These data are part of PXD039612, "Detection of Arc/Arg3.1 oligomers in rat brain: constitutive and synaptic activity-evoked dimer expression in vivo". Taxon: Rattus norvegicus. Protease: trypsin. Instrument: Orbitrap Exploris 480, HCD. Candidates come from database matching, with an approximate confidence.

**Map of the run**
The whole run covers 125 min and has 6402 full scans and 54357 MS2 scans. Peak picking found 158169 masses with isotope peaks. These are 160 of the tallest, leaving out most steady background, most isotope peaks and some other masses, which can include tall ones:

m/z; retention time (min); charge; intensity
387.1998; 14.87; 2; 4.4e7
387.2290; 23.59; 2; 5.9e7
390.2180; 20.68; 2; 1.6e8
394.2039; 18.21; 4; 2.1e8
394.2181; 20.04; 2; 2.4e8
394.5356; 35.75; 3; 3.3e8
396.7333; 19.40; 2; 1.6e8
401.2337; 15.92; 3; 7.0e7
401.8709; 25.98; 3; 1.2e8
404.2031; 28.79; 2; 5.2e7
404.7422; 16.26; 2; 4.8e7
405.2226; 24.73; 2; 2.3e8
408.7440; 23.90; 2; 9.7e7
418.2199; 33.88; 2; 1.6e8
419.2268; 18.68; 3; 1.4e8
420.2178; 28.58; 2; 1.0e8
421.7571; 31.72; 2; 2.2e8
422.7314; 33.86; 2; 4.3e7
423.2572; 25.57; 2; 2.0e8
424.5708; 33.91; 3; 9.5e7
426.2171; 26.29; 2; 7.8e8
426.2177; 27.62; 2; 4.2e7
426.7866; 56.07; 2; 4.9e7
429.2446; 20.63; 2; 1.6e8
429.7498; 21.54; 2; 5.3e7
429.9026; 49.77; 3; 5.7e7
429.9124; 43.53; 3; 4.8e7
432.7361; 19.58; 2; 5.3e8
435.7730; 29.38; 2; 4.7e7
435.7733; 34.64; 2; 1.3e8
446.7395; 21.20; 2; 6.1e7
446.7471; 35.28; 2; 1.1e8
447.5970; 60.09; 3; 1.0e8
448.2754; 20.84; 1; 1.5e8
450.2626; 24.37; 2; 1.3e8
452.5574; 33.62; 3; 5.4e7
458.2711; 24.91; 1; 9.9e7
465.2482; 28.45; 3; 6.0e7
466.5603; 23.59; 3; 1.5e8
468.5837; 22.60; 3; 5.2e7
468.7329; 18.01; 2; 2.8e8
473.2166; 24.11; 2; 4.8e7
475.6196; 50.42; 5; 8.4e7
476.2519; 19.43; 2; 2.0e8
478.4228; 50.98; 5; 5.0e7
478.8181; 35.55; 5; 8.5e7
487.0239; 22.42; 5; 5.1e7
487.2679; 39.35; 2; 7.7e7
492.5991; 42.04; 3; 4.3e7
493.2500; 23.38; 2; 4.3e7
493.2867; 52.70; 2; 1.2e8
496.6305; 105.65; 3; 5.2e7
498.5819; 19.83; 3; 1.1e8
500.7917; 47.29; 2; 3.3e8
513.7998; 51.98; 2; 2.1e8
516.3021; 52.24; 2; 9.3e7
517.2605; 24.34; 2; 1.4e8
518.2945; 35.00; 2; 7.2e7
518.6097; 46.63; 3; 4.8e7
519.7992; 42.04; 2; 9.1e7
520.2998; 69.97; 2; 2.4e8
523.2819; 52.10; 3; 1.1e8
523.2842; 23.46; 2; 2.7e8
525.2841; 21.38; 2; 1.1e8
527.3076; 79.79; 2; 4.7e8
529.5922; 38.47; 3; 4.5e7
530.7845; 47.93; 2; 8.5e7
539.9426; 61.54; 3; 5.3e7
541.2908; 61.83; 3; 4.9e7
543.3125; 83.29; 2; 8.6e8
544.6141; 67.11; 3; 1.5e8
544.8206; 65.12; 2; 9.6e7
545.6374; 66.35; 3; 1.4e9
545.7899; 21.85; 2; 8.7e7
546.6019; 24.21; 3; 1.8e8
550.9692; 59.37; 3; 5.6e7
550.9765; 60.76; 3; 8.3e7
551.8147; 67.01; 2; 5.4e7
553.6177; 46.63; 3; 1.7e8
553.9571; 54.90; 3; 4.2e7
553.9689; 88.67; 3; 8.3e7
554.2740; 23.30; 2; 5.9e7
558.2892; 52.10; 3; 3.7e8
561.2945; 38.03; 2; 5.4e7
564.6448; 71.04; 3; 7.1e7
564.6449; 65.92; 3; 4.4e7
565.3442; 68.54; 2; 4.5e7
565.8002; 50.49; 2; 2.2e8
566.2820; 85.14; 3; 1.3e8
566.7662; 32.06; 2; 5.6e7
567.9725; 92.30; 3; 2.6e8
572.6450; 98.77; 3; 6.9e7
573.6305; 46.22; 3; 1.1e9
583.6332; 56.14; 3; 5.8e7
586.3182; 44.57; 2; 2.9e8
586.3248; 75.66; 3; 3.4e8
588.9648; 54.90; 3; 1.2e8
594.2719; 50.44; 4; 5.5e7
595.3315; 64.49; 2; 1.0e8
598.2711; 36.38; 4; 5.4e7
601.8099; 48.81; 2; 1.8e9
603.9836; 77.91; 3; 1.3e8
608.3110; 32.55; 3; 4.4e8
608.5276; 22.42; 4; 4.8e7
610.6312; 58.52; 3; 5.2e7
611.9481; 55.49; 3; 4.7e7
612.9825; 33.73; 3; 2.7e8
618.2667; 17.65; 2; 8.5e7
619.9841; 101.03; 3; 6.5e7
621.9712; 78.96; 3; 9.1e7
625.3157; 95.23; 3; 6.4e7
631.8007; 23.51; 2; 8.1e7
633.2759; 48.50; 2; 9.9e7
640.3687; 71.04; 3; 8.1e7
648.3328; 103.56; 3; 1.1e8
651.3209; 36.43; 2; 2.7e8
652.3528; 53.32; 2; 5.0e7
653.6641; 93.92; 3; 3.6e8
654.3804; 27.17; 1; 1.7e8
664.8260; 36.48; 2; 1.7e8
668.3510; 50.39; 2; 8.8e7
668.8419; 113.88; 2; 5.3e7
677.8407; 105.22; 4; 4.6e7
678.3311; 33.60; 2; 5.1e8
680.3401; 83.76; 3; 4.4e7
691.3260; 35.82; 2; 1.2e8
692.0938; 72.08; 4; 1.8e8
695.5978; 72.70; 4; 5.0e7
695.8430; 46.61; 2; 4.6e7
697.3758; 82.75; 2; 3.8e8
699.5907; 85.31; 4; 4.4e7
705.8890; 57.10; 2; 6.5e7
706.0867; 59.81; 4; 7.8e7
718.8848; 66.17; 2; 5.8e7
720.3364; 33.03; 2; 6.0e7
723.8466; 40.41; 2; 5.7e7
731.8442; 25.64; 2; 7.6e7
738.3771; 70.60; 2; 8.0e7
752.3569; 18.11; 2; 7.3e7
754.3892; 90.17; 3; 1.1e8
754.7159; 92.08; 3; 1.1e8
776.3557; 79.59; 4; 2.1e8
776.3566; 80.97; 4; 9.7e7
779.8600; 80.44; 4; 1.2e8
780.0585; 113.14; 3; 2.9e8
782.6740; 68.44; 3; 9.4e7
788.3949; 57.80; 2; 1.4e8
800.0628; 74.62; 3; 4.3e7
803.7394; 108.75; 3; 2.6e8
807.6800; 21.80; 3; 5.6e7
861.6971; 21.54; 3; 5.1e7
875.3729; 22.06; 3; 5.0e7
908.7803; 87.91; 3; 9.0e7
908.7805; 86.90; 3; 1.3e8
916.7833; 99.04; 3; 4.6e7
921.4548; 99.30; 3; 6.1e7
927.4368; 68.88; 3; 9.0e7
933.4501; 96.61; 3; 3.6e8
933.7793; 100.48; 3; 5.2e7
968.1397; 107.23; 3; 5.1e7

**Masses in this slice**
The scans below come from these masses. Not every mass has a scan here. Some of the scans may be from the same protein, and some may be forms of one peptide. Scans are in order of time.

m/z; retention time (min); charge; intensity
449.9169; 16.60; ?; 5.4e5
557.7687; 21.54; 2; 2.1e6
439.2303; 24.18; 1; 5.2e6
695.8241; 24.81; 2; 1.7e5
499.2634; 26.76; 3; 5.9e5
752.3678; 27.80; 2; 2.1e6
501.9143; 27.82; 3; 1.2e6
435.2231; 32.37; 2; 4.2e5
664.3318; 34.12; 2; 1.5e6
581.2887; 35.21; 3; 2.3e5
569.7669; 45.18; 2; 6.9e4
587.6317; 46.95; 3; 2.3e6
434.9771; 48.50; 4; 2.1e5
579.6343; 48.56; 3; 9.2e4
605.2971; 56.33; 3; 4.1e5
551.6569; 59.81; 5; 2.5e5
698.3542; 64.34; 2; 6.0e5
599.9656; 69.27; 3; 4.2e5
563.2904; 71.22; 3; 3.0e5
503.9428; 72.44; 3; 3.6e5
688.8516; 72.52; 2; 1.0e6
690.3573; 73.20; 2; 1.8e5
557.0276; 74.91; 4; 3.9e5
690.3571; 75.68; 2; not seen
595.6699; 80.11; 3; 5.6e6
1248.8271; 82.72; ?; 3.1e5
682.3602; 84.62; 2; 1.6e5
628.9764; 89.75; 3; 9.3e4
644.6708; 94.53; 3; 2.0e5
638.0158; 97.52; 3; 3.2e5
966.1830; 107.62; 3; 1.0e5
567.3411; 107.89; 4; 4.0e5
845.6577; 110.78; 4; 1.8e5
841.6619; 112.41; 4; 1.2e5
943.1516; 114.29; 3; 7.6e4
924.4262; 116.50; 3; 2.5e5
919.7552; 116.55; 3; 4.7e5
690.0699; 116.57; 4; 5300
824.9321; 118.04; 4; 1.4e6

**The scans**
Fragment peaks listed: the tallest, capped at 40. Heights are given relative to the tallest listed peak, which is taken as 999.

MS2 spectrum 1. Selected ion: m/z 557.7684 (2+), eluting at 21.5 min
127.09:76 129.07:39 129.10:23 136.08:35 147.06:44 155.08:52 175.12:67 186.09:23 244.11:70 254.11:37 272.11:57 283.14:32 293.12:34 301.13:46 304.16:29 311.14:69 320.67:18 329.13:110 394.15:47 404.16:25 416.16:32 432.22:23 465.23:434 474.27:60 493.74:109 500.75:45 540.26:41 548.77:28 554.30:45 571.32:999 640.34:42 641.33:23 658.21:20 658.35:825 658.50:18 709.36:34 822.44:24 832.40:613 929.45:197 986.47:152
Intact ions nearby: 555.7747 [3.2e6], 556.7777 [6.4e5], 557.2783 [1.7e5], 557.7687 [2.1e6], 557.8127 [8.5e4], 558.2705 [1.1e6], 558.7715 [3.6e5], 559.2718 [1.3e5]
Sequence: GAGPC[Propionamide]SPGLER (prob. 0.90)
Fragment matches: 127.09 = int. GP-CO | 129.07 = b2 | 155.08 = int. GP | 175.12 = y1 | 186.09 = b3 | 244.11 = int. PC[Propionamide]-CO | 272.11 = int. PC[Propionamide] | 283.14 = b4 | 304.16 = y2 | 320.67 = y6-H2O++ | 329.13 = int. GPC[Propionamide] | 416.16 = int. GPC[Propionamide]S | 465.23 = y8++ | 474.27 = y4 | 493.74 = y9++ | 548.77 = precursor-H2O++ | 554.30 = y5-NH3 | 571.32 = y5 | 640.34 = y6-H2O | 658.35 = y6 | 832.40 = y7 | 929.45 = y8 | 986.47 = y9

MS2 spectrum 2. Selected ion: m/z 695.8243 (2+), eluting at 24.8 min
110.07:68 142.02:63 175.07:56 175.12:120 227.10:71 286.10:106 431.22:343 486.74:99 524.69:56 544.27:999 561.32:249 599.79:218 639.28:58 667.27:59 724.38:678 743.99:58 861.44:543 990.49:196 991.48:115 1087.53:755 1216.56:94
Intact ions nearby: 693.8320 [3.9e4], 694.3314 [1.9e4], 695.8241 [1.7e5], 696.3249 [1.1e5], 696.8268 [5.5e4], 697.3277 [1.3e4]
Sequence: SSEPEHYC[Propionamide]LVR (prob. 0.70); alternatively anything else (prob. 0.30)
Fragment matches: 110.07 = imm(H) | 175.07 = b2 | 175.12 = y1 | 227.10 = int. EP | 286.10 = b3-H2O | 431.22 = y6++ | 486.74 = y7-H2O++ | 544.27 = y8++ | 561.32 = y4 | 599.79 = y9-H2O++ | 639.28 = a6 | 667.27 = b6 | 724.38 = y5 | 861.44 = y6 | 990.49 = y7 | 1087.53 = y8 | 1216.56 = y9

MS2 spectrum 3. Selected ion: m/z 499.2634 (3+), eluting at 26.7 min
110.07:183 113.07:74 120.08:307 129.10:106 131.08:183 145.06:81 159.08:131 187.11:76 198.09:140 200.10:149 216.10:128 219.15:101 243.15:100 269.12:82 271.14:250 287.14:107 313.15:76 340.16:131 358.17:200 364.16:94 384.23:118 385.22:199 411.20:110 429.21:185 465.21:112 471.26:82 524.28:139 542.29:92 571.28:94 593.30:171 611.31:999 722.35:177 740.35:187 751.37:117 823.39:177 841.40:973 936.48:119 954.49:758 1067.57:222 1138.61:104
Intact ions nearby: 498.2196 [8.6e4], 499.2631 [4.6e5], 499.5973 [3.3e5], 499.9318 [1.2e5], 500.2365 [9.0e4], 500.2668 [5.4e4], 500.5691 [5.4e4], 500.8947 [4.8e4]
Sequence: ASGAAAIITEPEHTK (prob. 0.99)
Fragment matches: 110.07 = imm(H) | 129.10 = y1-H2O | 131.08 = a2 | 145.06 = int. SG | 159.08 = b2 | 198.09 = b3-H2O | 200.10 = int. GAA | 216.10 = b3 | 269.12 = b4-H2O | 271.14 = int. GAAA | 287.14 = b4 | 340.16 = b5-H2O | 358.17 = b5 | 364.16 = int. PEH | 385.22 = y3 | 411.20 = b6-H2O | 429.21 = b6 | 465.21 = int. PEHT | 524.28 = b7-H2O | 542.29 = b7 | 593.30 = y5-H2O | 611.31 = y5 | 722.35 = y6-H2O | 740.35 = y6 | 823.39 = y7-H2O | 841.40 = y7 | 936.48 = y8-H2O | 954.49 = y8 | 1067.57 = y9 | 1138.61 = y10

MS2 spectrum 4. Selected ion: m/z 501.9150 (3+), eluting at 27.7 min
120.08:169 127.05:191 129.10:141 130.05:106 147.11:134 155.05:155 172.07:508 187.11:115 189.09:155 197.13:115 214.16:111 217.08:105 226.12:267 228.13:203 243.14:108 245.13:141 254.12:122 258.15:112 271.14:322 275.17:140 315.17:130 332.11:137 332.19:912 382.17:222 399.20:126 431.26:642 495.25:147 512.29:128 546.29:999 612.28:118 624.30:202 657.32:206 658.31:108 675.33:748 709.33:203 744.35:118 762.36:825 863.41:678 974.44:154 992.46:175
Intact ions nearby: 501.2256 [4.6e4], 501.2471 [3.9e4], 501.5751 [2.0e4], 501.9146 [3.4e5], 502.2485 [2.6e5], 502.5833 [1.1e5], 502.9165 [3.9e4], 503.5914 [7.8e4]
Sequence: GNVQLETSEDVGQK (prob. 0.99)
Fragment matches: 129.10 = y1-H2O | 147.11 = y1 | 155.05 = b2-NH3 | 172.07 = b2 | 189.09 = int. TS | 217.08 = int. SE | 228.13 = int. VQ | 254.12 = b3-NH3 | 258.15 = y2-NH3 | 271.14 = b3 | 275.17 = y2 | 315.17 = y3-NH3 | 332.11 = int. SED | 332.19 = y3 | 382.17 = b4-NH3 | 399.20 = b4 | 431.26 = y4 | 495.25 = b5-NH3 | 546.29 = y5 | 624.30 = b6-NH3 | 657.32 = y6-H2O | 675.33 = y6 | 744.35 = y7-H2O | 762.36 = y7 | 863.41 = y8 | 974.44 = y9-H2O

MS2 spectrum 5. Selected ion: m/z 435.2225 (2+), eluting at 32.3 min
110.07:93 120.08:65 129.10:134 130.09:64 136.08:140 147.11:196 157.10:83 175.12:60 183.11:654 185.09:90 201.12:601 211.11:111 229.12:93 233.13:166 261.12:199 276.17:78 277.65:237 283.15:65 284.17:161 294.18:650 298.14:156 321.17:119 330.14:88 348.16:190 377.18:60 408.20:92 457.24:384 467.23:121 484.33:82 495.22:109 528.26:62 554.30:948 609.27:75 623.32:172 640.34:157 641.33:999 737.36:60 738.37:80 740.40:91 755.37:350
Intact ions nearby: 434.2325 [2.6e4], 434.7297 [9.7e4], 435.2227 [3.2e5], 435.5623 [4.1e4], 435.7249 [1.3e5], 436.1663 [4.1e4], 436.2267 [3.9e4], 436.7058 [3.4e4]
Sequence: EVSPYFK (prob. 0.99)
Fragment matches: 120.08 = imm(F) | 129.10 = y1-H2O | 130.09 = y1-NH3 | 136.08 = imm(Y) | 147.11 = y1 | 157.10 = int. SP-CO | 185.09 = int. SP | 201.12 = a2 | 211.11 = b2-H2O | 229.12 = b2 | 233.13 = int. PY-CO | 261.12 = int. PY | 276.17 = y2-H2O | 277.65 = y4++ | 294.18 = y2 | 298.14 = b3-H2O | 321.17 = y5++ | 330.14 = int. SPY-H2O | 348.16 = int. SPY | 457.24 = y3 | 495.22 = int. SPYF | 554.30 = y4 | 623.32 = y5-H2O | 641.33 = y5 | 740.40 = y6

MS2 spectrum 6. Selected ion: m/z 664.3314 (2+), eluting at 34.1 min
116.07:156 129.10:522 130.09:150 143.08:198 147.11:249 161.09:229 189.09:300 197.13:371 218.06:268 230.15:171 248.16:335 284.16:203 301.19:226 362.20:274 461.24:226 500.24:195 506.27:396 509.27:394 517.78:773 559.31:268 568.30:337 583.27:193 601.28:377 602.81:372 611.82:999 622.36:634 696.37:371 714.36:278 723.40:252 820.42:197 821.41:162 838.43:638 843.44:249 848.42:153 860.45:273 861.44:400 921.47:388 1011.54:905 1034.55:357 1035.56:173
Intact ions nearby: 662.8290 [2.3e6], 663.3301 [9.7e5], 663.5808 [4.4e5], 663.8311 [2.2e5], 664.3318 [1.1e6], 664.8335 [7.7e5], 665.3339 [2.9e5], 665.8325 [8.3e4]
Sequence: GC[Carbamidomethyl]VPAFHGVVER (prob. 0.90)
Fragment matches: 218.06 = b2 | 506.27 = y9++ | 559.31 = y5 | 696.37 = y6 | 843.44 = y7 | 1011.54 = y9

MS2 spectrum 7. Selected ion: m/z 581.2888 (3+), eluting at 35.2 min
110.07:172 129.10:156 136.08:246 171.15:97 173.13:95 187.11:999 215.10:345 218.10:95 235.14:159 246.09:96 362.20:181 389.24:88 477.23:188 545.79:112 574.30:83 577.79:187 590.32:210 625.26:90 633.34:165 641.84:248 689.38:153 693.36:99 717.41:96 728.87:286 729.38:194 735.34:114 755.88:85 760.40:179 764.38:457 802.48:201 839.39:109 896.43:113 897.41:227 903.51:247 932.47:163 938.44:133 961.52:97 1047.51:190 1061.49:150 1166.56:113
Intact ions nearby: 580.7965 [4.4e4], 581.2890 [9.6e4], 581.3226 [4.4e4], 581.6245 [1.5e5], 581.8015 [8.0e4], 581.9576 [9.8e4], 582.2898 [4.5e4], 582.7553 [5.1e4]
Sequence: DVAC[Propionamide]GANHTLVLDSQK (prob. 0.90)
Fragment matches: 110.07 = imm(H) | 129.10 = y1-H2O | 187.11 = a2 | 215.10 = b2 | 218.10 = int. AC[Propionamide]-CO | 246.09 = int. AC[Propionamide] | 362.20 = y3 | 477.23 = y4 | 590.32 = y5 | 641.84 = y12++ | 689.38 = y6 | 728.87 = y13++ | 755.88 = y14-NH3++ | 764.38 = y14++ | 802.48 = y7 | 903.51 = y8

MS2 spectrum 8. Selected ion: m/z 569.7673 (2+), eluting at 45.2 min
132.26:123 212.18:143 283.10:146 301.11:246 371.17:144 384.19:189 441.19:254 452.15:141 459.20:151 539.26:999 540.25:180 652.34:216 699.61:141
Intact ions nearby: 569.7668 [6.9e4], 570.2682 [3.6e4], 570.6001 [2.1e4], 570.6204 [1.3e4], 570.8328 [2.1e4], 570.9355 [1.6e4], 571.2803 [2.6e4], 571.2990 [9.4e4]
Sequence: EGNWLPAAGSH (prob. 0.90)
Fragment matches: 283.10 = b3-H2O | 301.11 = b3 | 371.17 = y4 | 384.19 = int. PAAGS | 539.26 = y6 | 652.34 = y7

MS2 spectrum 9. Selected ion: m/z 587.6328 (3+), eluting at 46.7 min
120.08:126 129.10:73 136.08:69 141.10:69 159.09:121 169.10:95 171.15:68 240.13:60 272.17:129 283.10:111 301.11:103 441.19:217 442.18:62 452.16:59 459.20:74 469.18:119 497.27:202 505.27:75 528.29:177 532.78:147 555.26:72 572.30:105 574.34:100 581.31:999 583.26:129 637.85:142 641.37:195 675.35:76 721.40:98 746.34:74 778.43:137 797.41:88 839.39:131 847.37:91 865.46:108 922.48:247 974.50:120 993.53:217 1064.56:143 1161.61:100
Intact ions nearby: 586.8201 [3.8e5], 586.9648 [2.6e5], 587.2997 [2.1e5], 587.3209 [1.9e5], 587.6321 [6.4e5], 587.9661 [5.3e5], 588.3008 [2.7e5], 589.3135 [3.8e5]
Relative to scan 8, this peptide measures about 622.36 Da heavier. Recurring here: that scan's b3. Shifted by that mass: that scan's y4 to 993.53 (y9 here), y6 to 1161.61 (y11 here).
Sequence: EGNWLPAAGSHLQQPR (prob. 0.99)
Fragment matches: 141.10 = int. PA-CO | 159.09 = imm(W) | 169.10 = int. PA | 240.13 = int. PAA | 272.17 = y2 | 283.10 = b3-H2O | 301.11 = b3 | 469.18 = b4-H2O | 497.27 = y9++ | 528.29 = y4 | 532.78 = y10++ | 572.30 = y11-H2O++ | 581.31 = y11++ | 637.85 = y12++ | 641.37 = y5 | 778.43 = y6 | 865.46 = y7 | 922.48 = y8 | 993.53 = y9 | 1064.56 = y10 | 1161.61 = y11

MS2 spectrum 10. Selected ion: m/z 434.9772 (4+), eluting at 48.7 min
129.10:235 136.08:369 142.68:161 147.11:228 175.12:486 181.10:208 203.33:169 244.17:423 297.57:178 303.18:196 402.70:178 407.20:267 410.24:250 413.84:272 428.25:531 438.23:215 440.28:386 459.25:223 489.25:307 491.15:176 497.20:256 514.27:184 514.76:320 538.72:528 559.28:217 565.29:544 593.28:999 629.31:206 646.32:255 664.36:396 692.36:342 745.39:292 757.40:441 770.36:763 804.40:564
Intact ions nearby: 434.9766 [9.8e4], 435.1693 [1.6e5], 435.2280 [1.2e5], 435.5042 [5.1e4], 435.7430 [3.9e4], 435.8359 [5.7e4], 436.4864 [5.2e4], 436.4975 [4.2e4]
Sequence: RYSWVQLAGHTGSFK (prob. 0.99)
Fragment matches: 129.10 = y1-H2O | 136.08 = imm(Y) | 147.11 = y1 | 402.70 = y8++ | 407.20 = b3 | 438.23 = y4 | 459.25 = y9++ | 514.27 = y10-H2O++ | 514.76 = y10-NH3++ | 565.29 = a4 | 593.28 = b4 | 664.36 = a5 | 692.36 = b5 | 804.40 = y8

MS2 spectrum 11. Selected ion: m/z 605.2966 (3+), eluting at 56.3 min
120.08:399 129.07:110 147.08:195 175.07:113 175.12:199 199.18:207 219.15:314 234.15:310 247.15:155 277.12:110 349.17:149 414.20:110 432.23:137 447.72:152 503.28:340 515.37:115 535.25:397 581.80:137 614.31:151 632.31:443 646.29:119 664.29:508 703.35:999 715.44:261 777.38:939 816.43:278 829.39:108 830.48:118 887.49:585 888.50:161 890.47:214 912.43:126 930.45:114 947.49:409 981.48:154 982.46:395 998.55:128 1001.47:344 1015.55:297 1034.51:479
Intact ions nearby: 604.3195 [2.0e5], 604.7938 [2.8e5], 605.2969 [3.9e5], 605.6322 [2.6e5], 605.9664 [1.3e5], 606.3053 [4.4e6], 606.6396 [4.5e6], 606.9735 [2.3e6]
Sequence: VFEEFM[Oxidation]QGDAEVLKR (prob. 0.99)
Fragment matches: 120.08 = imm(F) | 175.12 = y1 | 219.15 = a2 | 247.15 = b2 | 515.37 = y4 | 581.80 = y10++ | 715.44 = y6 | 830.48 = y7 | 887.49 = y8 | 998.55 = y9-NH3 | 1015.55 = y9

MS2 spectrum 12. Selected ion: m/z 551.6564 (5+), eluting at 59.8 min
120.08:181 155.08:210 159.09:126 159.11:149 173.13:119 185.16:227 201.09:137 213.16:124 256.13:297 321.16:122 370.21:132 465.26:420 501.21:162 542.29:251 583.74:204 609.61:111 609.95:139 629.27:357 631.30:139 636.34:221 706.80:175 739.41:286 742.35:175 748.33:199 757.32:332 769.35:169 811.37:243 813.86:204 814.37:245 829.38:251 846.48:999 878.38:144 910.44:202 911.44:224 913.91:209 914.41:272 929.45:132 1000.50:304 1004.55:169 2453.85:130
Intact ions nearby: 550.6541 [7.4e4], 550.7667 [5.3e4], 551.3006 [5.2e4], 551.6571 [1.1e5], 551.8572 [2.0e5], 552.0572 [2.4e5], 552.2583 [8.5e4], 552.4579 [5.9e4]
Sequence: AYHEQLSVAEITSSC[Carbamidomethyl]FEPN[Ammonia-loss]SQM[Oxidation]VK (prob. 0.25); alternatively AYHEQLSVAEITSSC[Carbamidomethyl]FEPNSQ[Ammonia-loss]M[Oxidation]VK (prob. 0.10); alternatively anything else (prob. 0.65)
Fragment matches for the first candidate: 120.08 = imm(F) | 501.21 = b4 | 629.27 = b5 | 706.80 = y12++ | 742.35 = b6 | 757.32 = y13++ | 811.37 = b7-H2O | 813.86 = y14++ | 814.37 = y14++ isotope | 829.38 = b7 | 878.38 = y15++ | 910.44 = b8-H2O | 911.44 = b8-NH3 | 913.91 = y16++ | 914.41 = y16++ isotope

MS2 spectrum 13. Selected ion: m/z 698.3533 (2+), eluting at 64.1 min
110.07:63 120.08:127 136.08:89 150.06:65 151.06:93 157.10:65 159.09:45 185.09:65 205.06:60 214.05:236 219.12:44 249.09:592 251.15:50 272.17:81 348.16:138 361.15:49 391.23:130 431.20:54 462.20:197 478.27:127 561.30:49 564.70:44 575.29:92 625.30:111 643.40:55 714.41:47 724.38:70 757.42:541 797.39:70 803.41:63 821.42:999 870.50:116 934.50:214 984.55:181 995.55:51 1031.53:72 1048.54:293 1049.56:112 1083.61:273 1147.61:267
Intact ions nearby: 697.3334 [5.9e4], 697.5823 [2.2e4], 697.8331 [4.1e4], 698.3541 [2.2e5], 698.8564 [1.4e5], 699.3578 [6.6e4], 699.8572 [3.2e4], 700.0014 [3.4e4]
Sequence: TM[Oxidation]VNLPVM[Oxidation]SPFK (prob. 0.99)
Fragment matches: 120.08 = imm(F) | 185.09 = b2-CH4SO | 249.09 = b2 | 348.16 = b3 | 391.23 = y3 | 431.20 = int. PVM[Oxidation]S | 462.20 = b4 | 478.27 = y4 | 561.30 = y5-CH4SO | 575.29 = b5 | 625.30 = y5 | 724.38 = y6 | 757.42 = y7-CH4SO | 803.41 = y7-H2O | 821.42 = y7 | 870.50 = y8-CH4SO | 934.50 = y8 | 984.55 = y9-CH4SO | 1031.53 = y9-NH3 | 1048.54 = y9 | 1083.61 = y10-CH4SO | 1147.61 = y10

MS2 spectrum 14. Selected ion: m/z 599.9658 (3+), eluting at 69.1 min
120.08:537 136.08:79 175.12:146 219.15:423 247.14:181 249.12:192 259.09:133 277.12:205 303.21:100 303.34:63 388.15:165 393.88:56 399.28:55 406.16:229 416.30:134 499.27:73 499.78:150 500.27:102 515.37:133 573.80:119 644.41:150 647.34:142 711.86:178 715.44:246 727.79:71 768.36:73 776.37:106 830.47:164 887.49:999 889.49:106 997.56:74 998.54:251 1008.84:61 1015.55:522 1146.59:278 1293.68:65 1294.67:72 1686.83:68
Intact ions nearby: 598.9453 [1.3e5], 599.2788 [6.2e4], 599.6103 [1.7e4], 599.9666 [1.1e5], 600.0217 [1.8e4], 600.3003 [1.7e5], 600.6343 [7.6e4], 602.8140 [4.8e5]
Relative to scan 11, the neutral mass is about 15.99 Da lighter. The peaks in common include scan 11's b2, y1, y4, y6, y7, y8 and y9. Moved by the same mass, divided by the ion's charge: that scan's y10++ to 573.80.
Sequence: VFEEFMQGDAEVLKR (prob. 0.99)
Fragment matches: 120.08 = imm(F) | 175.12 = y1 | 219.15 = a2 | 247.14 = b2 | 249.12 = int. FE-CO | 259.09 = int. EE | 277.12 = int. FE | 303.21 = y2 | 388.15 = int. FEE-H2O | 406.16 = int. FEE | 416.30 = y3 | 499.27 = y9-H2O++ | 515.37 = y4 | 573.80 = y10++ | 644.41 = y5 | 647.34 = y11++ | 711.86 = y12++ | 715.44 = y6 | 776.37 = y13++ | 830.47 = y7 | 887.49 = y8 | 997.56 = y9-H2O | 998.54 = y9-NH3 | 1015.55 = y9 | 1146.59 = y10 | 1293.68 = y11 | 1294.67 = y11 isotope

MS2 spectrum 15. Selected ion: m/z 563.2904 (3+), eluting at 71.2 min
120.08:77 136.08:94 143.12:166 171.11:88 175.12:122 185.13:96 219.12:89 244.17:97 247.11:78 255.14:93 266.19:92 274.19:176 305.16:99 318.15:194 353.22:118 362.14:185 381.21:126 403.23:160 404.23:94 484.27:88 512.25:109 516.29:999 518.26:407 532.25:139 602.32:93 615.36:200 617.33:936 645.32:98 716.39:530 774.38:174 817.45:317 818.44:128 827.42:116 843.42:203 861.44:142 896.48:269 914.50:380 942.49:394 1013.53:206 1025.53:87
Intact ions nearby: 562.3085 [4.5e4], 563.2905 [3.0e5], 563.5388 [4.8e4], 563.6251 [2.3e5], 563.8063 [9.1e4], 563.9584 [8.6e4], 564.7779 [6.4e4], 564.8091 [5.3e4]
Sequence: AVM[Oxidation]VDLEPTVVDEVR (prob. 0.99)
Fragment matches: 143.12 = a2 | 171.11 = b2 | 175.12 = y1 | 219.12 = int. VM[Oxidation]-CO | 247.11 = int. VM[Oxidation] | 274.19 = y2 | 318.15 = b3 | 353.22 = b4-CH4SO | 362.14 = int. M[Oxidation]VD | 403.23 = y3 | 518.26 = y4 | 532.25 = b5 | 617.33 = y5 | 645.32 = b6 | 716.39 = y6 | 774.38 = b7 | 817.45 = y7 | 896.48 = y8-H2O | 914.50 = y8 | 1025.53 = y9-H2O

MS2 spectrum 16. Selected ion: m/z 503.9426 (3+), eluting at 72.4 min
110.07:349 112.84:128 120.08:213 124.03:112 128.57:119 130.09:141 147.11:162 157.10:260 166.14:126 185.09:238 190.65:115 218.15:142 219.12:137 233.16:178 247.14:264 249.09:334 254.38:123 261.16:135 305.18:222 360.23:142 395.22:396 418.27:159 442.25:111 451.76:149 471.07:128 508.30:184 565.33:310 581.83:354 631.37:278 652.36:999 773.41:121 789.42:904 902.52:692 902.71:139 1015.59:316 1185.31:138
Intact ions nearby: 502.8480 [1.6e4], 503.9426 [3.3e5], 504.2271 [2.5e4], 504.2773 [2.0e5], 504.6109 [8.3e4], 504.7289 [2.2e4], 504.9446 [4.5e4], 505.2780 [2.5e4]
Sequence: TM[Oxidation]VFIIHSFLSAK (prob. 0.99)
Fragment matches: 110.07 = imm(H) | 120.08 = imm(F) | 130.09 = y1-NH3 | 147.11 = y1 | 185.09 = b2-CH4SO | 218.15 = y2 | 233.16 = int. FI-CO | 247.14 = int. VF | 249.09 = b2 | 261.16 = int. FI | 305.18 = y3 | 360.23 = int. VFI | 395.22 = y7++ | 418.27 = y4 | 451.76 = y8++ | 508.30 = y9++ | 565.33 = y5 | 581.83 = y10++ | 631.37 = y11++ | 652.36 = y6 | 789.42 = y7 | 902.52 = y8 | 1015.59 = y9

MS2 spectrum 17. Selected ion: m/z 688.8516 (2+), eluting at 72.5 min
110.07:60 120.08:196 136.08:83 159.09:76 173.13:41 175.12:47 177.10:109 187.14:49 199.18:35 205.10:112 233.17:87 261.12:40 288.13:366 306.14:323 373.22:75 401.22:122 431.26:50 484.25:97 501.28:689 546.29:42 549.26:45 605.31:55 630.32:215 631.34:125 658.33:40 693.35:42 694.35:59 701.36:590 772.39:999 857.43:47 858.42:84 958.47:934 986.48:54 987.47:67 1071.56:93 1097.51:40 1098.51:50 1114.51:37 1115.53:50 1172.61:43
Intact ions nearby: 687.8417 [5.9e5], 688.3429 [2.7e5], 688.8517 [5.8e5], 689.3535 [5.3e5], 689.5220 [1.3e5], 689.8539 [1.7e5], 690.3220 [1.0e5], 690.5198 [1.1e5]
Sequence: GFTLWAAEPGATR (prob. 0.99)
Fragment matches: 120.08 = imm(F) | 159.09 = imm(W) | 175.12 = y1 | 177.10 = a2 | 205.10 = b2 | 288.13 = b3-H2O | 306.14 = b3 | 401.22 = b4-H2O | 484.25 = y5-NH3 | 501.28 = y5 | 605.31 = b5 | 630.32 = y6 | 658.33 = b6-H2O | 701.36 = y7 | 772.39 = y8 | 858.42 = b8-H2O | 958.47 = y9 | 1071.56 = y10 | 1172.61 = y11

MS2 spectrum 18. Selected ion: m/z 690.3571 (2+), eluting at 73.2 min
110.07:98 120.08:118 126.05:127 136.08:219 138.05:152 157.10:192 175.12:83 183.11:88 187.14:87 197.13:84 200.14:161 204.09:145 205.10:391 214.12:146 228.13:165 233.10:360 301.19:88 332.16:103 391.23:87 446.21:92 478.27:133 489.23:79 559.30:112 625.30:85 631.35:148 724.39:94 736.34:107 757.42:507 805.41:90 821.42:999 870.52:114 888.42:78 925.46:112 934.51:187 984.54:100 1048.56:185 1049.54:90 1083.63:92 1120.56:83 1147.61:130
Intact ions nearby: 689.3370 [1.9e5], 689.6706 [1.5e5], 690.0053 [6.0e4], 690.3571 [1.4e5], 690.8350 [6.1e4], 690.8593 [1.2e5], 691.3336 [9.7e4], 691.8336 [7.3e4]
Against scan 13, the neutral mass is about 15.99 Da lighter. The peaks in common include that scan's y3, y4, y5, y7, y8, y9 and y10. Moved by the same mass: scan 13's b2 to 233.10, b3 to 332.16, b4 to 446.21.
Sequence: TMVNLPVM[Oxidation]SPFK (prob. 0.99)
Fragment matches: 120.08 = imm(F) | 197.13 = int. PV | 200.14 = int. NL-CO | 205.10 = a2 | 214.12 = int. VN | 228.13 = int. NL | 233.10 = b2 | 332.16 = b3 | 391.23 = y3 | 446.21 = b4 | 478.27 = y4 | 625.30 = y5 | 757.42 = y7-CH4SO | 821.42 = y7 | 934.51 = y8 | 1048.56 = y9 | 1147.61 = y10

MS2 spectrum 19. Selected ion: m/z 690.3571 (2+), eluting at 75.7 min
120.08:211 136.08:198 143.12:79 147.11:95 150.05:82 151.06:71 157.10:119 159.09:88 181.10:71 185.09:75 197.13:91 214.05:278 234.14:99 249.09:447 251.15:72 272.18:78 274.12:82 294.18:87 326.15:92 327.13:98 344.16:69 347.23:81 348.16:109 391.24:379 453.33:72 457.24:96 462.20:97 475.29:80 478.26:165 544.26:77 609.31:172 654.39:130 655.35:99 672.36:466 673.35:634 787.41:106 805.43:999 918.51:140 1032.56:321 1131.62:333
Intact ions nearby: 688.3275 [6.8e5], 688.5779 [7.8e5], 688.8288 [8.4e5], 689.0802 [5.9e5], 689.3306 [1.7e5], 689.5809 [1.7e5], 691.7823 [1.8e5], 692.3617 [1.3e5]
Against scan 13, this peptide measures about 15.99 Da lighter. The peaks in common include scan 13's b2, b3, b4, y3 and y4. Moved by the same mass: scan 13's y5 to 609.31, y7 to 805.43, y8 to 918.51, y9 to 1032.56, y10 to 1131.62.
Sequence: TM[Oxidation]VNLPVMSPFK (prob. 0.99)
Fragment matches: 120.08 = imm(F) | 147.11 = y1 | 185.09 = b2-CH4SO | 197.13 = int. PV | 249.09 = b2 | 294.18 = y2 | 348.16 = b3 | 391.24 = y3 | 462.20 = b4 | 478.26 = y4 | 609.31 = y5 | 787.41 = y7-H2O | 805.43 = y7 | 918.51 = y8 | 1032.56 = y9 | 1131.62 = y10

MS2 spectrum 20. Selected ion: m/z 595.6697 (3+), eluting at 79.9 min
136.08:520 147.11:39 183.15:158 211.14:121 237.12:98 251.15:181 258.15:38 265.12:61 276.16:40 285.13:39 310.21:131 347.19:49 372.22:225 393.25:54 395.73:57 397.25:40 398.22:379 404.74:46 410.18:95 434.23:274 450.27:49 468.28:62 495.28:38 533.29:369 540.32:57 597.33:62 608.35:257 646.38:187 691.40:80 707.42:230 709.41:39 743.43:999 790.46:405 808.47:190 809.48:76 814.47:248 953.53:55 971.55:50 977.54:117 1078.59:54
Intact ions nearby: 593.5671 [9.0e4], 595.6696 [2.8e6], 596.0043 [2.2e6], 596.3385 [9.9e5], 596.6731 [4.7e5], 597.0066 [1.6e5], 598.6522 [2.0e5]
Sequence: IHFPLVTYAPIVSAEK (prob. 0.99)
Fragment matches: 136.08 = imm(Y) | 147.11 = y1 | 183.15 = int. PL-CO | 211.14 = int. PL | 237.12 = int. TY-CO | 251.15 = b2 | 258.15 = y2-H2O | 265.12 = int. TY | 276.16 = y2 | 285.13 = int. HF | 310.21 = int. PLV | 347.19 = y3 | 372.22 = y7++ | 395.73 = b7-H2O++ | 397.25 = int. PIVS | 398.22 = b3 | 404.74 = b7++ | 434.23 = y4 | 468.28 = int. PIVSA | 495.28 = b4 | 533.29 = y5 | 597.33 = int. PIVSAE | 608.35 = b5 | 646.38 = y6 | 707.42 = b6 | 743.43 = y7 | 790.46 = b7-H2O | 808.47 = b7 | 814.47 = y8 | 953.53 = b8-H2O | 971.55 = b8 | 977.54 = y9 | 1078.59 = y10

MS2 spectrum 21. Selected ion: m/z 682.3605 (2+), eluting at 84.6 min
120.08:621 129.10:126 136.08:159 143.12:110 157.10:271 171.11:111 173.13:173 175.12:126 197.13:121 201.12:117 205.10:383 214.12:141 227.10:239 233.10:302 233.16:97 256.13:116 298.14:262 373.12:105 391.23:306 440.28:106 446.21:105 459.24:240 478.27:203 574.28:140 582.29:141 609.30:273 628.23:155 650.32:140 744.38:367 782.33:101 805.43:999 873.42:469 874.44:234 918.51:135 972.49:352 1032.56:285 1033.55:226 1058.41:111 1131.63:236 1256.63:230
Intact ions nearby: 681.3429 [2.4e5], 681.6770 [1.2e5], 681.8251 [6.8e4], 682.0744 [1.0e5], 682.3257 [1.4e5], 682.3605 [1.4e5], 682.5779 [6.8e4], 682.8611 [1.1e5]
Compared with scan 18, the neutral mass is about 15.99 Da lighter. Shared peaks include that scan's b2, b4, y3 and y4. Shifted by that mass: that scan's y5 to 609.30, y7 to 805.43, y8 to 918.51, y9 to 1032.56, y10 to 1131.63.
Sequence: TMVNLPVMSPFK (prob. 0.99)
Fragment matches: 120.08 = imm(F) | 129.10 = y1-H2O | 197.13 = int. PV | 205.10 = a2 | 214.12 = int. VN | 233.10 = b2 | 391.23 = y3 | 446.21 = b4 | 478.27 = y4 | 609.30 = y5 | 805.43 = y7 | 918.51 = y8 | 1032.56 = y9 | 1131.63 = y10

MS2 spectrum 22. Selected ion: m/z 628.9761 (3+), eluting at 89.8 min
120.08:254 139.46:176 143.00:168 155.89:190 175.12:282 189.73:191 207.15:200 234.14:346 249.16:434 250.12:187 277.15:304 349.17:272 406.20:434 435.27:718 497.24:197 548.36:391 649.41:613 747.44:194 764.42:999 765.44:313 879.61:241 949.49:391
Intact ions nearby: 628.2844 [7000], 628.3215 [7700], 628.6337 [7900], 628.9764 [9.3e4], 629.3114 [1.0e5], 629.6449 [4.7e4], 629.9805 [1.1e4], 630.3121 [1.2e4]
Sequence: YLEIC[Carbamidomethyl]AADGQDTLFLR (prob. 0.99)
Fragment matches: 120.08 = imm(F) | 175.12 = y1 | 249.16 = a2 | 277.15 = b2 | 406.20 = b3 | 435.27 = y3 | 548.36 = y4 | 649.41 = y5 | 764.42 = y6 | 949.49 = y8

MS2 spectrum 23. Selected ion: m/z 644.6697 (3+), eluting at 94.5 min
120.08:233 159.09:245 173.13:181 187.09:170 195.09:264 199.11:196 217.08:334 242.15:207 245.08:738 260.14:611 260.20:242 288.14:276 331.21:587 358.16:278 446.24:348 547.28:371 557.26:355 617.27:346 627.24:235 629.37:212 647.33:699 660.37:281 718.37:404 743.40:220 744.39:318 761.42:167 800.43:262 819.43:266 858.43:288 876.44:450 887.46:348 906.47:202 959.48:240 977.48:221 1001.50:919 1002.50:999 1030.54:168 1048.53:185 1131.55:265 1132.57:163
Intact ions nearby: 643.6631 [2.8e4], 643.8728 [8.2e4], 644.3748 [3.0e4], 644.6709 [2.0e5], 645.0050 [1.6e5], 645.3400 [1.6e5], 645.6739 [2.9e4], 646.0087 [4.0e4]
Sequence: DELQALLTATGTAGSQDIK (prob. 0.99)
Fragment matches: 217.08 = a2 | 245.08 = b2 | 260.20 = y2 | 358.16 = b3 | 557.26 = b5 | 647.33 = y6 | 718.37 = y7 | 819.43 = y8 | 858.43 = y9-H2O | 876.44 = y9 | 959.48 = y10-H2O | 977.48 = y10 | 1048.53 = y11 | 1131.55 = y12-H2O

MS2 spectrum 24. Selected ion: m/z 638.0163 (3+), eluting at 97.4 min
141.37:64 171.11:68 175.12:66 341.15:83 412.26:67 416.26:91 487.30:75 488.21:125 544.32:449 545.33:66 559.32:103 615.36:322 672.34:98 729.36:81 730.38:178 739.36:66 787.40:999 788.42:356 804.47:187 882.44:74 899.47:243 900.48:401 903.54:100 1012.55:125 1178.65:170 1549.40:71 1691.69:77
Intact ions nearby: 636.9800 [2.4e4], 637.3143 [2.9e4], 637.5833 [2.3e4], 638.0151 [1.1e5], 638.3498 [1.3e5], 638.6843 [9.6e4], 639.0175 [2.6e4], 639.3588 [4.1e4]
Sequence: VALQFPDQLLGDAGAVAAR (prob. 0.99)
Fragment matches: 171.11 = b2 | 175.12 = y1 | 341.15 = int. PDQ | 416.26 = y4 | 487.30 = y5 | 488.21 = int. QFPD | 544.32 = y6 | 559.32 = b5 | 615.36 = y7 | 730.38 = y8 | 787.40 = y9 | 882.44 = b8-NH3 | 899.47 = b8 | 900.48 = y10 | 1012.55 = b9

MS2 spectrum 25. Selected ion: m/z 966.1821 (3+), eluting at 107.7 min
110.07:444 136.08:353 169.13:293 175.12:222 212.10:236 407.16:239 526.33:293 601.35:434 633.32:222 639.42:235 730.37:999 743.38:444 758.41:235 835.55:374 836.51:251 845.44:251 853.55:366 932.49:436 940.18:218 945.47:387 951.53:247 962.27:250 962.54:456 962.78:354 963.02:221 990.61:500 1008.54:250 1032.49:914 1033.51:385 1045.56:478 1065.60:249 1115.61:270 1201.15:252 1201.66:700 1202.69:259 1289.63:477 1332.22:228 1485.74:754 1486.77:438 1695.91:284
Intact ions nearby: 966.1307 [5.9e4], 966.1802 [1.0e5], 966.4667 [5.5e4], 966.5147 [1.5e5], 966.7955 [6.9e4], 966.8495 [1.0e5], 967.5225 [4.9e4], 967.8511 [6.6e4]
Sequence: YQDLLISSPALPLPVGSLSSQPESLER (prob. 0.90)
Fragment matches: 136.08 = imm(Y) | 175.12 = y1 | 407.16 = b3 | 633.32 = b5 | 730.37 = y6 | 743.38 = y14++ | 945.47 = y8 | 1032.49 = y9 | 1201.66 = b11 | 1289.63 = y12 | 1485.74 = y14 | 1695.91 = y16

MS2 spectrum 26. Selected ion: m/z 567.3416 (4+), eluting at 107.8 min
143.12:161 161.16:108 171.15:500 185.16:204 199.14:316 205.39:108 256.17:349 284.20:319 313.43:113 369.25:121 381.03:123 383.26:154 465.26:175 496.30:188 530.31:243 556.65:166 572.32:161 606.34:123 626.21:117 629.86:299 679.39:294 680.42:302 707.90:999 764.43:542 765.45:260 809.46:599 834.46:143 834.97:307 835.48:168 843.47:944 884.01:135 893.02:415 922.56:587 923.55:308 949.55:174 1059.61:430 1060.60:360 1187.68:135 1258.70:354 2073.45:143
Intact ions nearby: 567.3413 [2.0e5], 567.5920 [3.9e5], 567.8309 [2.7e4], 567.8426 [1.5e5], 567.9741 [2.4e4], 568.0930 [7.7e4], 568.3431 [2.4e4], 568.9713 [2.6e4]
Sequence: VVGLLVGTLGVAQHLEALAHLR (prob. 0.99)
Fragment matches: 171.15 = a2 | 199.14 = b2 | 256.17 = b3 | 284.20 = int. GLL | 369.25 = b4 | 383.26 = int. VGLL | 496.30 = y4 | 530.31 = y9++ | 629.86 = y11++ | 679.39 = y12++ | 680.42 = y6 | 707.90 = y13++ | 764.43 = y14++ | 809.46 = y7 | 834.46 = y16-H2O++ | 834.97 = y16-NH3++ | 843.47 = y16++ | 884.01 = y17-H2O++ | 893.02 = y17++ | 922.56 = y8 | 949.55 = y18++ | 1059.61 = y9 | 1187.68 = y10 | 1258.70 = y11

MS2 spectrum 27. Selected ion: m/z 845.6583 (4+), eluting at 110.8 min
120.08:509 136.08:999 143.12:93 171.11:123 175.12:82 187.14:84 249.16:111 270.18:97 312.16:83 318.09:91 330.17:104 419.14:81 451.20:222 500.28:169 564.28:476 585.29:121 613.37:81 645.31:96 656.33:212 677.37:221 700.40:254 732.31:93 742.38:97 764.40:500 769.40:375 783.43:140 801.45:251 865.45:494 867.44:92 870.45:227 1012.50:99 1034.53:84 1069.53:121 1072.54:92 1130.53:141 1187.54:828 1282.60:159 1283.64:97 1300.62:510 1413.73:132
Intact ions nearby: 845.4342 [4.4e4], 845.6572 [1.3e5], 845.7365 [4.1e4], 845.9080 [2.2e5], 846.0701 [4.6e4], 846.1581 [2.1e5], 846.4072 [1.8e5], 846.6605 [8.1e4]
Sequence: LTDAC[Carbamidomethyl]SGLQGFLIFHSFGGGTGSGFTSLLM[Oxidation]ER (prob. 0.90)
Fragment matches: 120.08 = imm(F) | 175.12 = y1 | 187.14 = a2 | 312.16 = b3-H2O | 330.17 = b3 | 451.20 = y3 | 500.28 = y4-CH4SO | 564.28 = y4 | 613.37 = y5-CH4SO | 677.37 = y5 | 700.40 = y6-CH4SO | 764.40 = y6 | 801.45 = y7-CH4SO | 865.45 = y7 | 1069.53 = y9

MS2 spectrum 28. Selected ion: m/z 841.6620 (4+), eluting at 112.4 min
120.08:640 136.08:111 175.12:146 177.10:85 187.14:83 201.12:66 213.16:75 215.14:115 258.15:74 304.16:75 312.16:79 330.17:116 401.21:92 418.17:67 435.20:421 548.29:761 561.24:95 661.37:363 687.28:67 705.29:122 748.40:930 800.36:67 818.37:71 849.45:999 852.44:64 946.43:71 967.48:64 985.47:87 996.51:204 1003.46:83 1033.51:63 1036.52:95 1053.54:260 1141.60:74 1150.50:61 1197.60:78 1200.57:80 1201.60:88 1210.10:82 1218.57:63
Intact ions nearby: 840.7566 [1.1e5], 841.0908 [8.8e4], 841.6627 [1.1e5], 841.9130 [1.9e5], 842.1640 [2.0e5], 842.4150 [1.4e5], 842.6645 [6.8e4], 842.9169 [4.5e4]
Relative to scan 27, this peptide measures about 15.99 Da lighter. Shared peaks include scan 27's b3 and y1. Moved by the same mass: that scan's y3 to 435.20, y4 to 548.29, y5 to 661.37, y6 to 748.40, y7 to 849.45.
Sequence: LTDAC[Carbamidomethyl]SGLQGFLIFHSFGGGTGSGFTSLLMER (prob. 0.99)
Fragment matches: 120.08 = imm(F) | 175.12 = y1 | 187.14 = a2 | 201.12 = int. SL | 215.14 = b2 | 258.15 = int. SGL | 304.16 = y2 | 312.16 = b3-H2O | 330.17 = b3 | 401.21 = b4 | 418.17 = y3-NH3 | 435.20 = y3 | 548.29 = y4 | 561.24 = b5 | 661.37 = y5 | 687.28 = b7-H2O | 705.29 = b7 | 748.40 = y6 | 800.36 = b8-H2O | 818.37 = b8 | 849.45 = y7 | 946.43 = b9 | 967.48 = b18-H2O++ | 985.47 = y19-H2O++ | 996.51 = y8 | 1003.46 = b10 | 1033.51 = b20++ | 1036.52 = y9-NH3 | 1053.54 = y9 | 1150.50 = b11 | 1197.60 = y11

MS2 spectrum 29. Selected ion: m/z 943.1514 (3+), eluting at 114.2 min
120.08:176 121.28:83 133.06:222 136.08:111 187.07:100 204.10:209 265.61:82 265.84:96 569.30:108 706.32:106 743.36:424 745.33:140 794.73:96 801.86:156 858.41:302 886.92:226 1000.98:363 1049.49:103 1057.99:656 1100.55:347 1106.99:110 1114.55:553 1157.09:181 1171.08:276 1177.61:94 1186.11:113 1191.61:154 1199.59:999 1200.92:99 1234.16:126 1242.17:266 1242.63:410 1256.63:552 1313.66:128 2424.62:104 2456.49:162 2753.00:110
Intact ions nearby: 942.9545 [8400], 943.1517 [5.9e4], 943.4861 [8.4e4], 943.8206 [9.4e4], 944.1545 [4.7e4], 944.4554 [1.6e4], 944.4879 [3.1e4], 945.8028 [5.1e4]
Sequence: RPWEEGNREDGYLLGLDNLIGILAN (prob. 0.90)
Fragment matches: 133.06 = y1 | 136.08 = imm(Y) | 187.07 = y2-NH3 | 204.10 = y2 | 745.33 = b12++ | 801.86 = b13++ | 858.41 = b14++ | 886.92 = b15++ | 1000.98 = b17++ | 1049.49 = b18-NH3++ | 1057.99 = b18++ | 1114.55 = b19++ | 1171.08 = b20++ | 1199.59 = b21++

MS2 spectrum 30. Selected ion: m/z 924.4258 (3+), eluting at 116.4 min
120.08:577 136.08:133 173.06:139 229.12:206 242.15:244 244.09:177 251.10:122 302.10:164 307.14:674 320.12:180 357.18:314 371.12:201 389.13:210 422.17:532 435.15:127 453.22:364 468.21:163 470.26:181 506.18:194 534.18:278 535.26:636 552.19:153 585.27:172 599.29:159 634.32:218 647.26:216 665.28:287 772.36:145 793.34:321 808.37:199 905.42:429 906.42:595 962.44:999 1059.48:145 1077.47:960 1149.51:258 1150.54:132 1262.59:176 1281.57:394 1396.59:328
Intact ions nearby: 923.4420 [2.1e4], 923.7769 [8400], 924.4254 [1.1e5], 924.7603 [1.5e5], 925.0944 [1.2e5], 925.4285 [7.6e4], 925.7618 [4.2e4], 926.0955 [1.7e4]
Sequence: DGESYLQLQDLLDGFDGPC[Propionamide]VLDC[Carbamidomethyl]K (prob. 0.90)
Fragment matches: 120.08 = imm(F) | 136.08 = imm(Y) | 173.06 = b2 | 229.12 = int. DL | 242.15 = int. LQ | 244.09 = int. QD | 251.10 = int. SY | 302.10 = b3 | 307.14 = y2 | 320.12 = int. DGF | 357.18 = int. LQD | 371.12 = b4-H2O | 389.13 = b4 | 422.17 = y3 | 435.15 = int. DGFD | 453.22 = y7++ | 470.26 = int. LQDL | 534.18 = b5-H2O | 535.26 = y4 | 552.19 = b5 | 634.32 = y5 | 647.26 = b6-H2O | 665.28 = b6 | 793.34 = b7 | 808.37 = y6 | 905.42 = y7 | 906.42 = b8 | 962.44 = y8 | 1059.48 = y9-H2O | 1077.47 = y9 | 1149.51 = b10 | 1262.59 = b11 | 1281.57 = y11 | 1396.59 = y12

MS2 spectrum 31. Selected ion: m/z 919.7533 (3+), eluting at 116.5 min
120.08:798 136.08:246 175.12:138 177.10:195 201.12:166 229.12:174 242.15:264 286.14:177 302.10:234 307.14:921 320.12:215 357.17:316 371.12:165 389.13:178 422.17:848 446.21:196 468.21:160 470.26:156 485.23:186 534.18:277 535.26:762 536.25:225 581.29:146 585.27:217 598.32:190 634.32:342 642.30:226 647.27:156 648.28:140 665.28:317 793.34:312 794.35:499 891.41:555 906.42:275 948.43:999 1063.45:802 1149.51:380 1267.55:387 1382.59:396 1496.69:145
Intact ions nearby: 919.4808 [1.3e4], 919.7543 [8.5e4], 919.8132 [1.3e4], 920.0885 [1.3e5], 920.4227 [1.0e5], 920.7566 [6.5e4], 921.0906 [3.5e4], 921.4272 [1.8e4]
Compared with scan 30, the neutral mass is about 14.02 Da lighter. The peaks in common include that scan's b6, b7, b8, b10, y2, y3, y4 and y5. Moved by the same mass, divided by the ion's charge: that scan's y6 to 794.35, y7 to 891.41, y7++ to 446.21, y8 to 948.43, y9 to 1063.45.
Sequence: DGESYLQLQDLLDGFDGPC[Carbamidomethyl]VLDC[Carbamidomethyl]K (prob. 0.99)
Fragment matches: 120.08 = imm(F) | 136.08 = imm(Y) | 201.12 = int. DL-CO | 229.12 = int. DL | 242.15 = int. LQ | 286.14 = int. LDG | 302.10 = b3 | 307.14 = y2 | 320.12 = int. DGF | 371.12 = b4-H2O | 389.13 = b4 | 422.17 = y3 | 446.21 = y7++ | 534.18 = b5-H2O | 535.26 = y4 | 585.27 = int. PC[Carbamidomethyl]VLD | 634.32 = y5 | 647.27 = b6-H2O | 665.28 = b6 | 793.34 = b7 | 794.35 = y6 | 891.41 = y7 | 906.42 = b8 | 948.43 = y8 | 1063.45 = y9 | 1149.51 = b10 | 1267.55 = y11 | 1382.59 = y12

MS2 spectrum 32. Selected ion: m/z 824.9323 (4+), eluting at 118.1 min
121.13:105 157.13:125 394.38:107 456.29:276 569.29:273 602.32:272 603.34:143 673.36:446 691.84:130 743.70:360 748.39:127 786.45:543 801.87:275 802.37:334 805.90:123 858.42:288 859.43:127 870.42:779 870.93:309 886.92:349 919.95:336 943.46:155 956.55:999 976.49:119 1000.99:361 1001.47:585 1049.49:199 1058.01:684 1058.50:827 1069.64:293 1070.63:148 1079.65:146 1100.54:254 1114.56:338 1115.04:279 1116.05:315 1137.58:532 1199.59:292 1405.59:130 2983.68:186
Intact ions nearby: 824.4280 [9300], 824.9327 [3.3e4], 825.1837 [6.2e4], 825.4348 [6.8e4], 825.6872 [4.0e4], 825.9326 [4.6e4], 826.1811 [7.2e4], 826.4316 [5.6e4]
Relative to scan 29, the neutral mass is about 469.27 Da heavier. The peaks in common include scan 29's b13++, b14++, b15++, b17++, b18++, b19++ and b21++. Moved by the same mass: that scan's y1 to 602.32 (y5 here), y2 to 673.36 (y6 here).
Sequence: RPWEEGNREDGYLLGLDNLIGILANLAER (prob. 0.90)
Fragment matches: 569.29 = b4 | 602.32 = y5 | 673.36 = y6 | 786.45 = y7 | 801.87 = b13++ | 802.37 = b13++ isotope | 858.42 = b14++ | 886.92 = b15++ | 943.46 = b16++ | 956.55 = y9 | 1000.99 = b17++ | 1049.49 = b18-NH3++ | 1058.01 = b18++ | 1069.64 = y10 | 1114.56 = b19++ | 1199.59 = b21++

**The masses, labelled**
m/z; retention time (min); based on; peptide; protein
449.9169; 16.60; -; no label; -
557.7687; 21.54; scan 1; GAGPC[Propionamide]SPGLER; Itpka
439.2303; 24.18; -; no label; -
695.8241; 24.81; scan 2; SSEPEHYC[Propionamide]LVR (uncertain); Itpka, if the peptide is right
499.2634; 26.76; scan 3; ASGAAAIITEPEHTK; Rcc2
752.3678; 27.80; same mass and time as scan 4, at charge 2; GNVQLETSEDVGQK; Itpka
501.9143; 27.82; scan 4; GNVQLETSEDVGQK; Itpka
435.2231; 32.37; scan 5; EVSPYFK; Snta1
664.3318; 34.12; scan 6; GC[Carbamidomethyl]VPAFHGVVER; Itpka
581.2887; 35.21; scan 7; DVAC[Propionamide]GANHTLVLDSQK; Rcc2
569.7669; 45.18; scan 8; EGNWLPAAGSH; Itpka
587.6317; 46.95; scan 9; EGNWLPAAGSHLQQPR; Itpka
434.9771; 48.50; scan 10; RYSWVQLAGHTGSFK; Itpka
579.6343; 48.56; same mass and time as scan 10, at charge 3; RYSWVQLAGHTGSFK; Itpka
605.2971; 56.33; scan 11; VFEEFM[Oxidation]QGDAEVLKR; Itpka
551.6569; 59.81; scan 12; AYHEQLSVAEITSSC[Carbamidomethyl]FEPN[Ammonia-loss]SQM[Oxidation]VK (only a guess); Tuba8, if the peptide is right
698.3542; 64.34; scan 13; TM[Oxidation]VNLPVM[Oxidation]SPFK; Itpka
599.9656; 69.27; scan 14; VFEEFMQGDAEVLKR; Itpka
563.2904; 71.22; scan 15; AVM[Oxidation]VDLEPTVVDEVR; Tuba8
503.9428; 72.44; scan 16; TM[Oxidation]VFIIHSFLSAK; Snta1
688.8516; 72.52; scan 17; GFTLWAAEPGATR; Snta1
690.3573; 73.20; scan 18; TMVNLPVM[Oxidation]SPFK; Itpka
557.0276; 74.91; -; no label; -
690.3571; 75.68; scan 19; TM[Oxidation]VNLPVMSPFK; Itpka
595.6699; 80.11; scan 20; IHFPLVTYAPIVSAEK; Tuba8
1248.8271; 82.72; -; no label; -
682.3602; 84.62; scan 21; TMVNLPVMSPFK; Itpka
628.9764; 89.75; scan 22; YLEIC[Carbamidomethyl]AADGQDTLFLR; Snta1
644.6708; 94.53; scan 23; DELQALLTATGTAGSQDIK; Snta1
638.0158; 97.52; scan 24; VALQFPDQLLGDAGAVAAR; Dph2
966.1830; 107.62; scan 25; YQDLLISSPALPLPVGSLSSQPESLER; Dph2
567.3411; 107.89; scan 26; VVGLLVGTLGVAQHLEALAHLR; Dph2
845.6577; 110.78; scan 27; LTDAC[Carbamidomethyl]SGLQGFLIFHSFGGGTGSGFTSLLM[Oxidation]ER; Tuba8
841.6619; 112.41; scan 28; LTDAC[Carbamidomethyl]SGLQGFLIFHSFGGGTGSGFTSLLMER; Tuba8
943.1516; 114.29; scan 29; RPWEEGNREDGYLLGLDNLIGILAN; Itpka
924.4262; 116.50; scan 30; DGESYLQLQDLLDGFDGPC[Propionamide]VLDC[Carbamidomethyl]K; Itpka
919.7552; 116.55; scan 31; DGESYLQLQDLLDGFDGPC[Carbamidomethyl]VLDC[Carbamidomethyl]K; Itpka
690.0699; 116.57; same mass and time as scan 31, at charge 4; DGESYLQLQDLLDGFDGPC[Carbamidomethyl]VLDC[Carbamidomethyl]K; Itpka
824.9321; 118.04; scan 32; RPWEEGNREDGYLLGLDNLIGILANLAER; Itpka

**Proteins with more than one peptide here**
- Scans 1, 4, 6, 8, 9, 10, 11, 13, 14, 18, 19, 21, 29, 30, 31 and 32: 11 peptides of Inositol-trisphosphate 3-kinase A (Itpka, P17105). These scans cover residues 15-25, 101-116, 149-162, 170-181, 183-197, 227-262, 356-370 and 431-459 of its 459 residues. Scan 2 may belong here too.
- Scans 3 and 7: 2 peptides of Protein RCC2 (Rcc2, F1LVV4). These scans cover residues 76-90 and 332-347 of its 520 residues.
- Scans 5, 16, 17, 22 and 23: 5 peptides of Alpha-1-syntrophin (Snta1, A0A8J8Y1B9). These scans cover residues 165-171, 229-244, 271-289, 427-439 and 482-494 of its 502 residues.
- Scans 15, 20, 27 and 28: 3 peptides of Tubulin alpha-8 chain (Tuba8, Q6AY56). These scans cover residues 65-79, 125-156 and 265-280 of its 449 residues. Scan 12 may belong here too.
- Scans 24, 25 and 26: 3 peptides of 2-(3-amino-3-carboxypropyl)histidine synthase subunit 2 (Dph2, Q568Y2). These scans cover residues 50-68, 172-198 and 283-304 of its 489 residues.